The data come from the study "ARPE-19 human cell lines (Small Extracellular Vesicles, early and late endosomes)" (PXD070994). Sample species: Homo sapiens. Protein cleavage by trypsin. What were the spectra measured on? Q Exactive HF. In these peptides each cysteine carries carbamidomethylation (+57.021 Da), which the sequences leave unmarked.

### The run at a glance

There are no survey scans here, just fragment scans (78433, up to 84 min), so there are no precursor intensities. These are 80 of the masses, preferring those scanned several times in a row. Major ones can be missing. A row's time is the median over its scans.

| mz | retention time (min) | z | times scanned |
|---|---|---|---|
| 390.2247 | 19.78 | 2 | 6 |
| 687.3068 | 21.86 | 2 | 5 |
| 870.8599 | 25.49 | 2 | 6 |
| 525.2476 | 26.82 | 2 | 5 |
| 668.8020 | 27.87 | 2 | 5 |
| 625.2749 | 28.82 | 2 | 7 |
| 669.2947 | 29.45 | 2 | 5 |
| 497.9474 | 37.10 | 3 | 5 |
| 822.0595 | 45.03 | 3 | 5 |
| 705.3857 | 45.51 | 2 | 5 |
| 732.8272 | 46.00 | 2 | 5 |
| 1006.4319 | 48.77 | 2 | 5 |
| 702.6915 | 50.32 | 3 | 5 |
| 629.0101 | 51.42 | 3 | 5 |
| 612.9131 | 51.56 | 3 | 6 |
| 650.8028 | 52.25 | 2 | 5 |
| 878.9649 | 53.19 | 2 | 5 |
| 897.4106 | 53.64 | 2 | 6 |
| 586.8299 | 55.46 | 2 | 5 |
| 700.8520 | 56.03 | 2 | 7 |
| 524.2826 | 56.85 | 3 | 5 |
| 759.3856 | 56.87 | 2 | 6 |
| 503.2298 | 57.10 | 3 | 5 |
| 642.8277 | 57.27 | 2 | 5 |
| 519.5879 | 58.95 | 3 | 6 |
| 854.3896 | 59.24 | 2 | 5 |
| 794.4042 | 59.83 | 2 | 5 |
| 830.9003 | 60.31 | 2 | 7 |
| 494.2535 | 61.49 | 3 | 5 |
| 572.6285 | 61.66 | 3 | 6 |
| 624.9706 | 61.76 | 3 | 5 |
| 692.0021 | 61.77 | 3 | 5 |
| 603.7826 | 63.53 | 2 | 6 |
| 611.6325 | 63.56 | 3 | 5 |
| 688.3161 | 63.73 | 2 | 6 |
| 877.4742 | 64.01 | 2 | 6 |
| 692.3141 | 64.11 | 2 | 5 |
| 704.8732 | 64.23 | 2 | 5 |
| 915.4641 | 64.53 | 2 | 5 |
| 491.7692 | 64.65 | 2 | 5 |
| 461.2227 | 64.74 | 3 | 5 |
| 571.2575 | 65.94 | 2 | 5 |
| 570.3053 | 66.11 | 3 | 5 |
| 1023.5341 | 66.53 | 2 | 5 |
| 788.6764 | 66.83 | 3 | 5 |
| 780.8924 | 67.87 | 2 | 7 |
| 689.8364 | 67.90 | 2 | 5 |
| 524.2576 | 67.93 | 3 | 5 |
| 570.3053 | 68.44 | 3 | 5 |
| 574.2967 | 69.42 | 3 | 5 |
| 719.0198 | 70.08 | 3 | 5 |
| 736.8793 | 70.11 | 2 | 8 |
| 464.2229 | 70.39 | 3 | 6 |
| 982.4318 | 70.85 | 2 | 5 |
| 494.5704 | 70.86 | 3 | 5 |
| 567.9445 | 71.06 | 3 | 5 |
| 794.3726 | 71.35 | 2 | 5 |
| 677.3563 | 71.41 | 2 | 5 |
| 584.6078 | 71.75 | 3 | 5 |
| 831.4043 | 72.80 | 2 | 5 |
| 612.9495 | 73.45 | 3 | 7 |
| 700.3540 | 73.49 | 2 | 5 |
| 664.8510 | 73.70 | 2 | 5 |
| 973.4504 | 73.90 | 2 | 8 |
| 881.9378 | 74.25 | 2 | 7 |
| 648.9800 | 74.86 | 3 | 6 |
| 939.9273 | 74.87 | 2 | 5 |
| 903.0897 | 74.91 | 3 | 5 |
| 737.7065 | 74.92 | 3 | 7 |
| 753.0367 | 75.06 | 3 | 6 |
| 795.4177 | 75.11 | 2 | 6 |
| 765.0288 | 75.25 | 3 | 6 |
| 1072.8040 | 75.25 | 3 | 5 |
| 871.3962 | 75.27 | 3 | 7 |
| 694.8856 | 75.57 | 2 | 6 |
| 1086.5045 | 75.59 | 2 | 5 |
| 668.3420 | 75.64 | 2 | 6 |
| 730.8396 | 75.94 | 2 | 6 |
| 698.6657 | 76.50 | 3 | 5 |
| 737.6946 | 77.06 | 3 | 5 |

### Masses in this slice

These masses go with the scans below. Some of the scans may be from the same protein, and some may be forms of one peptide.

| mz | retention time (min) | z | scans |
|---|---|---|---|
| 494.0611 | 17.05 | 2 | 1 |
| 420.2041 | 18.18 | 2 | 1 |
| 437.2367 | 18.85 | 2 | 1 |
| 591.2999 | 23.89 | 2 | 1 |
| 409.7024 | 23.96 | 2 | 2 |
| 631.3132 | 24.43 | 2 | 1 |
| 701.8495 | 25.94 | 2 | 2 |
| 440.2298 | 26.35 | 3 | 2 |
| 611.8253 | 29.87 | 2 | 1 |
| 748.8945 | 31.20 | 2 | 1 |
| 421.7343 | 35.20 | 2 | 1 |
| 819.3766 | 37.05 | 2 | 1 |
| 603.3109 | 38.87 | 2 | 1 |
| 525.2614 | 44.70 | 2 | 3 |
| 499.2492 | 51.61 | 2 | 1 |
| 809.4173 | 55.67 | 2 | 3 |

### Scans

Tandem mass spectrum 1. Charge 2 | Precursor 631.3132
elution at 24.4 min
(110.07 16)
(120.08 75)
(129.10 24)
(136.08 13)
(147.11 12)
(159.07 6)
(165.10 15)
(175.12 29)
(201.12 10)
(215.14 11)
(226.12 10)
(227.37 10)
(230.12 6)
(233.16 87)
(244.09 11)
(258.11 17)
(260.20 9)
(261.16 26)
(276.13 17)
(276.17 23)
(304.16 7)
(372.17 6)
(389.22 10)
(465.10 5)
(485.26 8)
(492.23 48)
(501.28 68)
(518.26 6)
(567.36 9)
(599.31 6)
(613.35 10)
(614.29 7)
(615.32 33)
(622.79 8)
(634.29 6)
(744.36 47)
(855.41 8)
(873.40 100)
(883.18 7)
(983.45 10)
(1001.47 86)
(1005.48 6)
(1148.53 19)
Labelled peaks:
873.40 → y(7)
233.16 → a(2)
1001.47 → y(8)
120.08 → immonium F
501.28 → y(4)
492.23 → y(8)-H2O^2
744.36 → y(6)
615.32 → y(5)
175.12 → y(1)
261.16 → b(2)
276.17 → y(2)
1148.53 → y(9)
276.13 → internal FQ
258.11 → internal QE
244.09 → internal EN
226.12 → internal PQ
389.22 → b(3)
983.45 → y(8)-H2O
855.41 → y(7)-H2O
230.12 → internal QT
518.26 → b(4)
Best candidate: IFQEENPQTR (prob. 99%)
Source protein: Isoform 2 of Choline transporter-like protein 5 (SLC44A5, Q8NCS7-4) (or a close relative)

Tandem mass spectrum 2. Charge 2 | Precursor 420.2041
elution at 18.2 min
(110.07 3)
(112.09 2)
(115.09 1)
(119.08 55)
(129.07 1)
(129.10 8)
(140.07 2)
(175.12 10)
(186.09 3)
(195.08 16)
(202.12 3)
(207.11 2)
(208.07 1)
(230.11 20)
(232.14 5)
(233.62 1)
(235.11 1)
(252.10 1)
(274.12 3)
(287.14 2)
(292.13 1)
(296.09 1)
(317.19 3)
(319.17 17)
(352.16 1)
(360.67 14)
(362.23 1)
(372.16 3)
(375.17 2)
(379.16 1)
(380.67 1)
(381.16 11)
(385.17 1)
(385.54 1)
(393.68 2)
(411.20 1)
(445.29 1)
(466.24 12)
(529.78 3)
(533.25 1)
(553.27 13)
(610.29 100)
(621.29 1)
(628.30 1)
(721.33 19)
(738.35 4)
Labelled peaks:
610.29 → y(6)
230.11 → b(2)
721.33 → y(7)-NH3
319.17 → y(3)
360.67 → y(7)-H2O^2
553.27 → y(5)
466.24 → y(4)
175.12 → y(1)
232.14 → y(2)
738.35 → y(7)
202.12 → a(2)
186.09 → internal QG
274.12 → internal GSF-H2O
207.11 → internal SF-CO
287.14 → b(3)
112.09 → immonium R-NH3
235.11 → internal SF
292.13 → internal GSF
233.62 → y(4)^2
379.16 → internal GSFS
411.20 → prec-H2O^2
Best candidate: TQGSFSGR (prob. 99%)
Source protein: Transmembrane protein 179B (TMEM179B, Q7Z7N9)

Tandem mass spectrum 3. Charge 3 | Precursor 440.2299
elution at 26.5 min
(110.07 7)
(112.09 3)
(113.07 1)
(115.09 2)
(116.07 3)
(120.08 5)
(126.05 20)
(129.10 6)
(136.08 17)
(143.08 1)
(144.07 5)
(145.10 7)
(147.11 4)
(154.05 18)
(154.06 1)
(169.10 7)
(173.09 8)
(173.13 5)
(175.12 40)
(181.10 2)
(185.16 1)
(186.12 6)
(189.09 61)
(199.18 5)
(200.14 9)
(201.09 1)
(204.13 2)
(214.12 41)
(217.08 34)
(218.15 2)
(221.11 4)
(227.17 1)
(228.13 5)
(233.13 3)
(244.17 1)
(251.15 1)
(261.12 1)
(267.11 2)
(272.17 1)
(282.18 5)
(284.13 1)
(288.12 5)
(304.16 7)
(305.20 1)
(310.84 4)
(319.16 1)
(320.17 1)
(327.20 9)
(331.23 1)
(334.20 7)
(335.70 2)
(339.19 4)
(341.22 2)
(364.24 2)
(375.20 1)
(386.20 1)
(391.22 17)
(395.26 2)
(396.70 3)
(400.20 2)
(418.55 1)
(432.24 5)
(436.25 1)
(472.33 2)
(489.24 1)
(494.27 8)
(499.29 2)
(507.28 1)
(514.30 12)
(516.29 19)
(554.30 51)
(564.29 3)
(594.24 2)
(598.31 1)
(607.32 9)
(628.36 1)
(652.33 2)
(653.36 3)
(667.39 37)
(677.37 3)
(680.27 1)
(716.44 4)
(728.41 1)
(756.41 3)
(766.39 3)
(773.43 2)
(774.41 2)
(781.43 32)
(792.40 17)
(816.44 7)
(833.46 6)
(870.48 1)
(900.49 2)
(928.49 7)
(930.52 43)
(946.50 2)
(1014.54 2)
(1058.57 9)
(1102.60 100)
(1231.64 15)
Labelled peaks:
1102.60 → y(9)
189.09 → a(2)
930.52 → y(7)
175.12 → y(1)
217.08 → b(2)
516.29 → y(8)^2
136.08 → immonium Y
1231.64 → y(10)
514.30 → y(4)
607.32 → y(10)-H2O^2
173.09 → internal AT
304.16 → y(2)
816.44 → y(6)-NH3
145.10 → internal AT-CO
833.46 → y(6)
288.12 → b(3)
112.09 → immonium R-NH3
756.41 → internal PYRPLE
233.13 → internal PY-CO
1014.54 → y(8)-NH3
335.70 → y(5)^2
201.09 → internal EA
507.28 → y(8)-H2O^2
261.12 → internal PY
Best candidate: SEATPYRPLER (prob. 99%)
Source protein: Transmembrane protein 179B (TMEM179B, Q7Z7N9)

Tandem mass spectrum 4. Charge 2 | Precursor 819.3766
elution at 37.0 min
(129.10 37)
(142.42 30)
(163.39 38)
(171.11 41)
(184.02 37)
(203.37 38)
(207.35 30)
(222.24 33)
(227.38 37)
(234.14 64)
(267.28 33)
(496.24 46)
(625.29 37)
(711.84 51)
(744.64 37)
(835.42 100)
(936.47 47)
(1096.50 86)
Labelled peaks:
835.42 → y(7)
1096.50 → y(9)
234.14 → y(2)
711.84 → y(12)^2
936.47 → y(8)
496.24 → y(4)
129.10 → y(1)-H2O
625.29 → y(5)
Best candidate: GASPTQCTPIEFDSK (prob. 99%)
Source protein: Integrin alpha-5 (ITGA5, P08648)

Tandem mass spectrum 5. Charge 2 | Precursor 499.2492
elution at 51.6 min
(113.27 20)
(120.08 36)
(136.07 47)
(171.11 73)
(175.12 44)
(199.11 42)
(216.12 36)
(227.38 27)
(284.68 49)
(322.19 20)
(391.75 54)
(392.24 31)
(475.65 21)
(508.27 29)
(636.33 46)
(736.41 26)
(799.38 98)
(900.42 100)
Labelled peaks:
900.42 → y(6)
799.38 → y(5)
171.11 → a(2)
136.07 → immonium Y
636.33 → y(4)
175.12 → y(1)
199.11 → b(2)
120.08 → immonium F
508.27 → y(3)
322.19 → y(2)
Best candidate: PTYQWFR (prob. 99%)
Source protein: Inactive tyrosine-protein kinase 7 (PTK7, Q13308)

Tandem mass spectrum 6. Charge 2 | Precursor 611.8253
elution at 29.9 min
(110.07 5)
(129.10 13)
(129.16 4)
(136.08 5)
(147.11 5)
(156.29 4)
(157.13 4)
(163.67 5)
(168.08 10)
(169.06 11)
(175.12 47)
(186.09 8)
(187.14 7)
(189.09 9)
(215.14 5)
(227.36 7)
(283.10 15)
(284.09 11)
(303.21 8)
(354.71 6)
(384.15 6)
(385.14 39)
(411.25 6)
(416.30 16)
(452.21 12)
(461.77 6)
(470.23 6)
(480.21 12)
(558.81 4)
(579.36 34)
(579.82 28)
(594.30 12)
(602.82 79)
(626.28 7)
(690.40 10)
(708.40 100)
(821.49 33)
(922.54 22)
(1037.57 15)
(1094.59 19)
Labelled peaks:
708.40 → y(5)
602.82 → prec-H2O^2
175.12 → y(1)
385.14 → b(4)-NH3
579.36 → y(4)
821.49 → y(6)
922.54 → y(7)
1094.59 → y(9)
416.30 → y(3)
283.10 → b(3)-H2O
1037.57 → y(8)
169.06 → b(2)-NH3
284.09 → b(3)-NH3
690.40 → y(5)-H2O
168.08 → b(2)-H2O
186.09 → b(2)
303.21 → y(2)
626.28 → b(6)-H2O
187.14 → internal TI-CO
461.77 → y(7)^2
384.15 → b(4)-H2O
411.25 → y(6)^2
354.71 → y(5)^2
215.14 → internal TI
136.08 → immonium Y
Best candidate: QGDTIEYLKR (prob. 99%)
Source protein: Transmembrane protein 192 (TMEM192, Q8IY95)

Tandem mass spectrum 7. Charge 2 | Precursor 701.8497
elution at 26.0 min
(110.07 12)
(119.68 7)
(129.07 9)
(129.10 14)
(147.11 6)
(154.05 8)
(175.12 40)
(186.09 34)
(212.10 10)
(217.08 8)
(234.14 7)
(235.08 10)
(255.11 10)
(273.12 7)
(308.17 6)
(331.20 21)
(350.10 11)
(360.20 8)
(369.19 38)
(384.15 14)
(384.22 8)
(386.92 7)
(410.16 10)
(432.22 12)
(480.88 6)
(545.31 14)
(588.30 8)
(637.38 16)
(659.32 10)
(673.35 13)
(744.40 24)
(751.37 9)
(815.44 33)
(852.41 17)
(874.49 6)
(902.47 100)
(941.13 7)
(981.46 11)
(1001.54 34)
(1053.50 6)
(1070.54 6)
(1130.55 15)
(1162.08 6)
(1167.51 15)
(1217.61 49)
Labelled peaks:
902.47 → y(8)
1217.61 → y(11)
175.12 → y(1)
186.09 → b(2)
1001.54 → y(9)
815.44 → y(7)
744.40 → y(6)
384.15 → b(4)-H2O
545.31 → y(4)
673.35 → y(5)
432.22 → y(3)
255.11 → b(3)-H2O
217.08 → internal SE
384.22 → internal AAQL
273.12 → b(3)
Best candidate: GQSEVSAAQLQER (prob. 99%)
Source protein: Growth arrest-specific protein 6 (GAS6, Q14393)

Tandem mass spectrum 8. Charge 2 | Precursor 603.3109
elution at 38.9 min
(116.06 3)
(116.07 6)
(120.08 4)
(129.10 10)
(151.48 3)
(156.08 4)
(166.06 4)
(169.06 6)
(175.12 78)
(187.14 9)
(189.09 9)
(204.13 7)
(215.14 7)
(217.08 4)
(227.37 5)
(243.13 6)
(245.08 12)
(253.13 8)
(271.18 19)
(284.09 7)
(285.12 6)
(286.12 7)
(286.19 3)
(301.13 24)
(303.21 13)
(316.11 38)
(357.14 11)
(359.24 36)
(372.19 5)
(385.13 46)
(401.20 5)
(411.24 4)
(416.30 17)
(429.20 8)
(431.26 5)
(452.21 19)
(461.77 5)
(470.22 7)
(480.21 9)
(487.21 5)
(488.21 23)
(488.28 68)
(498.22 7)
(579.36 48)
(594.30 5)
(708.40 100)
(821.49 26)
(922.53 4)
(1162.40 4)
Relative to scan 6, the neutral mass is about 17.03 Da lighter. The peaks in common include that scan's y(2), y(3), y(4), y(5), y(6), y(6)^2, y(7) and y(7)^2. Moved by the same mass: scan 6's b(2) to 169.06.
Labelled peaks:
708.40 → y(5)
175.12 → y(1)
579.36 → y(4)
385.13 → b(4)
821.49 → y(6)
416.30 → y(3)
303.21 → y(2)
357.14 → a(4)
187.14 → internal TI-CO
480.21 → b(5)-H2O
189.09 → internal DT-CO
284.09 → b(3)
498.22 → b(5)
215.14 → internal TI
470.22 → a(5)
243.13 → internal IE
169.06 → b(2)
461.77 → y(7)^2
594.30 → prec-H2O^2
922.53 → y(7)
217.08 → internal DT
411.24 → y(6)^2
286.19 → y(2)-NH3
Best candidate: [-17.0265]-QGDTIEYLKR (prob. 99%)
Source protein: Transmembrane protein 192 (TMEM192, Q8IY95)

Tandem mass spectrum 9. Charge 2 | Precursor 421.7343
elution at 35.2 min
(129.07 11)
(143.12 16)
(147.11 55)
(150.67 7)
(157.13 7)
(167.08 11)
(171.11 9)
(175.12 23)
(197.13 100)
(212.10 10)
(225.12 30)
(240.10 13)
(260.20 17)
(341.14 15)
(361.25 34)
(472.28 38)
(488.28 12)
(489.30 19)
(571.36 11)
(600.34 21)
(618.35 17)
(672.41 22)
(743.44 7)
Labelled peaks:
197.13 → a(2)
147.11 → y(1)
472.28 → y(4)-NH3
361.25 → y(3)
225.12 → b(2)
600.34 → y(5)-H2O
489.30 → y(4)
260.20 → y(2)
618.35 → y(5)
Best candidate: [-17.0265]-QLEQTLK (prob. 99%)
Source protein: Arfaptin-1 (ARFIP1, P53367)

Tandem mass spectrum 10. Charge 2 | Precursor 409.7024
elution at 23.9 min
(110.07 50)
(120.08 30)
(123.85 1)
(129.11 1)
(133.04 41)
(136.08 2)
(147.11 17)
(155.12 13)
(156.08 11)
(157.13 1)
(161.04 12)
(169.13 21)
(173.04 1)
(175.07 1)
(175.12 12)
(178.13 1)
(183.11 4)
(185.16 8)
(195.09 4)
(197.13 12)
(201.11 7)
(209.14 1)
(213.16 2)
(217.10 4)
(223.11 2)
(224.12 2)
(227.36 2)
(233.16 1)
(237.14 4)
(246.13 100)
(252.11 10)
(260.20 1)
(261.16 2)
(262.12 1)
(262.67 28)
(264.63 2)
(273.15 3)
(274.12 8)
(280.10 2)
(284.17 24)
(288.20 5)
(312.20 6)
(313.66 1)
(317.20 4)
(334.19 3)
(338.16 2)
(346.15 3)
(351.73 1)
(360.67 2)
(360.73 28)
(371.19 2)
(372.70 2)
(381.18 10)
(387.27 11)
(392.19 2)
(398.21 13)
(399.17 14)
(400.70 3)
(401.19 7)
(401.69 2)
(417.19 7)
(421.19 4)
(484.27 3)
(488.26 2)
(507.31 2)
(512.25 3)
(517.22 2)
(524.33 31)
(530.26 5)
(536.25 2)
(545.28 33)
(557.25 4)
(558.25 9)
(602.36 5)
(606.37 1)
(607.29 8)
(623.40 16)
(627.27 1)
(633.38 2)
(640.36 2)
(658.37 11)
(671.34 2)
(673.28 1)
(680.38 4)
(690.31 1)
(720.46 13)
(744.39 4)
Labelled peaks:
246.13 → a(2)
133.04 → a(1)
545.28 → y(5)
175.12 → y(1)
658.37 → y(6)
274.12 → b(2)
401.19 → prec-NH3^2
273.15 → y(5)^2
400.70 → prec-H2O^2
488.26 → y(4)
264.63 → y(5)-NH3^2
129.11 → immonium R
Best candidate: CIGQGQR (prob. 80%)
Source protein: Inactive tyrosine-protein kinase 7 (PTK7, Q13308), if the peptide is right

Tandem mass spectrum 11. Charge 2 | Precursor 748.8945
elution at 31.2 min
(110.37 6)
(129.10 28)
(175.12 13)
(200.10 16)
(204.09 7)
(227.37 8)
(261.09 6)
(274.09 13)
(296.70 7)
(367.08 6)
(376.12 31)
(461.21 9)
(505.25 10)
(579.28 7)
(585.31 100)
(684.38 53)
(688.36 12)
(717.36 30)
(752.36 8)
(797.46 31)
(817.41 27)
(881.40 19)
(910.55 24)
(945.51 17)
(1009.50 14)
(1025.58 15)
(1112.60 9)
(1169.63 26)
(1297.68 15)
Labelled peaks:
585.31 → y(6)
684.38 → y(7)
797.46 → y(8)
1169.63 → y(12)
910.55 → y(9)
200.10 → b(2)
1297.68 → y(13)
1025.58 → y(10)
175.12 → y(1)
1112.60 → y(11)
Best candidate: AQQGSDLIVPAGGQR (prob. 99%)
Source protein: Arfaptin-1 (ARFIP1, P53367)

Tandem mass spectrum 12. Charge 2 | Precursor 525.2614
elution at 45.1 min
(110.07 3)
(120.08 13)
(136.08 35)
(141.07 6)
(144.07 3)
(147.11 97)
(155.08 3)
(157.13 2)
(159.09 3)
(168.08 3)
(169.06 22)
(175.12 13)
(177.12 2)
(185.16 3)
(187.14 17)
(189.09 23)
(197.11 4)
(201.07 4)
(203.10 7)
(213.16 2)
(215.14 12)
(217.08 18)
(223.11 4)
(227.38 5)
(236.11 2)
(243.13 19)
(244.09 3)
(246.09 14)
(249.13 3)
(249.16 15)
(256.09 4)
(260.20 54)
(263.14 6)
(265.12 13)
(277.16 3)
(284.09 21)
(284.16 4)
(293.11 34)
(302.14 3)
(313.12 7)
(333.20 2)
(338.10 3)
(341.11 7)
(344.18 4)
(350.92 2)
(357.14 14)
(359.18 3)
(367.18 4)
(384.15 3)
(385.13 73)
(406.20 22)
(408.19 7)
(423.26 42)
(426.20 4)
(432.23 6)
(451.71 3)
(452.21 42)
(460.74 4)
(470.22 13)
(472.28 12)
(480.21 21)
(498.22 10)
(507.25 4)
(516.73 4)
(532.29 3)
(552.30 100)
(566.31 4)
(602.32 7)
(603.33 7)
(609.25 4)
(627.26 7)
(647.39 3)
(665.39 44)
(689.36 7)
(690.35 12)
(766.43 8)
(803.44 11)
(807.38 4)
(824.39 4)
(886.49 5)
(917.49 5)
Compared with scan 8, the neutral mass is about 156.10 Da lighter. The peaks in common include scan 8's b(2), b(3), b(4) and b(5). Moved by the same mass: scan 8's y(2) to 147.11 (y(1) here), y(3) to 260.20 (y(2) here), y(4) to 423.26 (y(3) here), y(5) to 552.30 (y(4) here), y(6) to 665.39 (y(5) here).
Labelled peaks:
552.30 → y(4)
147.11 → y(1)
385.13 → b(4)
260.20 → y(2)
665.39 → y(5)
423.26 → y(3)
136.08 → immonium Y
293.11 → internal EY
189.09 → internal DT-CO
169.06 → b(2)
406.20 → internal IEY
284.09 → b(3)
480.21 → b(5)-H2O
243.13 → internal IE
217.08 → internal DT
187.14 → internal TI-CO
249.16 → internal YL-CO
357.14 → a(4)
470.22 → a(5)
265.12 → internal EY-CO
215.14 → internal TI
498.22 → b(5)
766.43 → y(6)
627.26 → b(6)
141.07 → a(2)
432.23 → y(7)-H2O^2
344.18 → internal TIE
609.25 → b(6)-H2O
256.09 → a(3)
460.74 → y(8)-H2O^2
507.25 → internal TIEY
277.16 → internal YL
333.20 → y(5)^2
Best candidate: [-17.0265]-QGDTIEYLK (prob. 99%)
Source protein: Transmembrane protein 192 (TMEM192, Q8IY95)

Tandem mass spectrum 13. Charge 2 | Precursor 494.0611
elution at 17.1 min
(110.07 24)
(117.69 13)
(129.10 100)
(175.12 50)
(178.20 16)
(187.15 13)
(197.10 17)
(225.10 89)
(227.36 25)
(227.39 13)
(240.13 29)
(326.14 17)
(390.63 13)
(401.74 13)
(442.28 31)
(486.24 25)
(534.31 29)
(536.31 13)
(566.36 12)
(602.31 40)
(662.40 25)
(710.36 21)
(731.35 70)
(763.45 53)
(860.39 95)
Labelled peaks: none
Best candidate: unassigned

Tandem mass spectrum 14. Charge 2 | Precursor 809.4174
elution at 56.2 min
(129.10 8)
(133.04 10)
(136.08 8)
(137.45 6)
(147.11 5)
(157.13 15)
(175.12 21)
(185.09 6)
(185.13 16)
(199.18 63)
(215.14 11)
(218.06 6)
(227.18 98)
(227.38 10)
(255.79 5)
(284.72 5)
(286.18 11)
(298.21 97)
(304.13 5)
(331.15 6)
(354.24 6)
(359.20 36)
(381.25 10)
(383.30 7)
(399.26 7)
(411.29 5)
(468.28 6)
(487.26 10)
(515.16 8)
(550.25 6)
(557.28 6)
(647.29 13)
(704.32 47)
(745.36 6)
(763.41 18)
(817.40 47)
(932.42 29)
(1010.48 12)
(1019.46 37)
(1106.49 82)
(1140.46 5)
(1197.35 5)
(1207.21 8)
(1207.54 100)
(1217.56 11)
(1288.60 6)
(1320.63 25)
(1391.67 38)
Labelled peaks:
1207.54 → y(11)
227.18 → b(2)
298.21 → b(3)
1106.49 → y(10)
199.18 → a(2)
704.32 → y(6)
817.40 → y(7)
1391.67 → y(13)
1019.46 → y(9)
359.20 → y(3)
932.42 → y(8)
1320.63 → y(12)
175.12 → y(1)
185.13 → internal LA
157.13 → internal LA-CO
647.29 → y(5)
215.14 → internal LT
286.18 → internal ALT
133.04 → immonium C(cam)
487.26 → y(4)
383.30 → a(4)
399.26 → internal LALT
218.06 → internal GC
185.09 → internal PS
411.29 → b(4)
Best candidate: LLALTSSDLGCQPSR (prob. 99%)
Source protein: Transmembrane protein 192 (TMEM192, Q8IY95)

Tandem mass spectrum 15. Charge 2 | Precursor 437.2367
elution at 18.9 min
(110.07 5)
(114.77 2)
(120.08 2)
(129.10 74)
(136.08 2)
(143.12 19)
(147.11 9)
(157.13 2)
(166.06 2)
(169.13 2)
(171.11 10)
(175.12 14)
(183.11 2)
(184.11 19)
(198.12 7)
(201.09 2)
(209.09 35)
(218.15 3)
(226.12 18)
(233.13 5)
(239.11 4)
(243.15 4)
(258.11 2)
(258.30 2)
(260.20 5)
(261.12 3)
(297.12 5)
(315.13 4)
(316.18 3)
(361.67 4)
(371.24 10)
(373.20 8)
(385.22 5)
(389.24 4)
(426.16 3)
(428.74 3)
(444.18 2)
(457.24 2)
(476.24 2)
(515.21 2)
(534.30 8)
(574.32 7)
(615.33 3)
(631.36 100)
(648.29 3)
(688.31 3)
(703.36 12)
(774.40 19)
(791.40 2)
Labelled peaks:
129.10 → y(1)-H2O
143.12 → a(2)
774.40 → y(7)
703.36 → y(6)
171.11 → b(2)
147.11 → y(1)
574.32 → y(5)
260.20 → y(2)
389.24 → y(3)
Best candidate: VAEGQELK (prob. 99%)
Source protein: Delta(14)-sterol reductase TM7SF2 (TM7SF2, O76062)

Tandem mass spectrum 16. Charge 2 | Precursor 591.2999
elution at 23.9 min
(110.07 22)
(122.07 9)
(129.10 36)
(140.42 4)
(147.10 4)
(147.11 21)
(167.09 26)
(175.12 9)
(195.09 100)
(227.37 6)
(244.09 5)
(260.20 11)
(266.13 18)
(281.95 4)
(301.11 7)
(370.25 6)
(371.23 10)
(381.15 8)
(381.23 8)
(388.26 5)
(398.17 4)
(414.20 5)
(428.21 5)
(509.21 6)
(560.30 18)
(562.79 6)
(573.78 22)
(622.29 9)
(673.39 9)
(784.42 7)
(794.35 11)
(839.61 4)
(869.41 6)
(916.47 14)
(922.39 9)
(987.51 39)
Labelled peaks:
195.09 → b(2)
987.51 → y(9)
129.10 → y(1)-H2O
167.09 → a(2)
110.07 → immonium H
147.11 → y(1)
266.13 → b(3)
560.30 → y(5)
916.47 → y(8)
260.20 → y(2)
794.35 → b(8)
371.23 → y(3)-NH3
622.29 → b(6)
922.39 → b(9)
673.39 → y(6)
381.15 → b(4)
784.42 → y(7)-NH3
301.11 → internal GDQ
509.21 → b(5)
562.79 → y(10)^2
388.26 → y(3)
428.21 → internal ADQL
244.09 → internal DQ
414.20 → internal DQLG
Best candidate: GHADQLGDQLK (prob. 99%)
Source protein: Sphingosine-1-phosphate transporter SPNS2 (SPNS2, Q8IVW8)

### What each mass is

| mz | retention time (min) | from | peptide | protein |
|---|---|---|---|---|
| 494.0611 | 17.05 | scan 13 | no label | - |
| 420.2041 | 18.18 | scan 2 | TQGSFSGR | TMEM179B |
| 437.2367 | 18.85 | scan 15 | VAEGQELK | TM7SF2 |
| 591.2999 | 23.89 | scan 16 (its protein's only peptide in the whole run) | GHADQLGDQLK | SPNS2 (rests on one peptide) |
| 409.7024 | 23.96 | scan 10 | CIGQGQR (uncertain) | PTK7, if the peptide is right |
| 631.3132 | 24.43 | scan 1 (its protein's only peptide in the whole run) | IFQEENPQTR | SLC44A5 (or a close relative) (rests on one peptide) |
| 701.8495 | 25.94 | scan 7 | GQSEVSAAQLQER | GAS6 |
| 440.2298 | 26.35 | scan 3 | SEATPYRPLER | TMEM179B |
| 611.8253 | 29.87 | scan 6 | QGDTIEYLKR | TMEM192 |
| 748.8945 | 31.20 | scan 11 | AQQGSDLIVPAGGQR | ARFIP1 |
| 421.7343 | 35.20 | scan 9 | [-17.0265]-QLEQTLK | ARFIP1 |
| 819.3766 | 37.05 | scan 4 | GASPTQCTPIEFDSK | ITGA5 |
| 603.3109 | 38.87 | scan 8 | [-17.0265]-QGDTIEYLKR | TMEM192 |
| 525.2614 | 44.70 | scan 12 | [-17.0265]-QGDTIEYLK | TMEM192 |
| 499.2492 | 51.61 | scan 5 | PTYQWFR | PTK7 |
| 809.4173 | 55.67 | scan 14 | LLALTSSDLGCQPSR | TMEM192 |

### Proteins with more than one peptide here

- Scans 2 and 3: 2 peptides of Transmembrane protein 179B (TMEM179B, Q7Z7N9). These scans cover residues 31-38 and 189-199 of its 219 residues.
- Scans 6, 8, 12 and 14: 3 peptides of Transmembrane protein 192 (TMEM192, Q8IY95). These scans cover residues 238-247 and 256-270 of its 271 residues.
- Scans 9 and 11: 2 peptides of Arfaptin-1 (ARFIP1, P53367). These scans cover residues 89-103 and 347-353 of its 373 residues.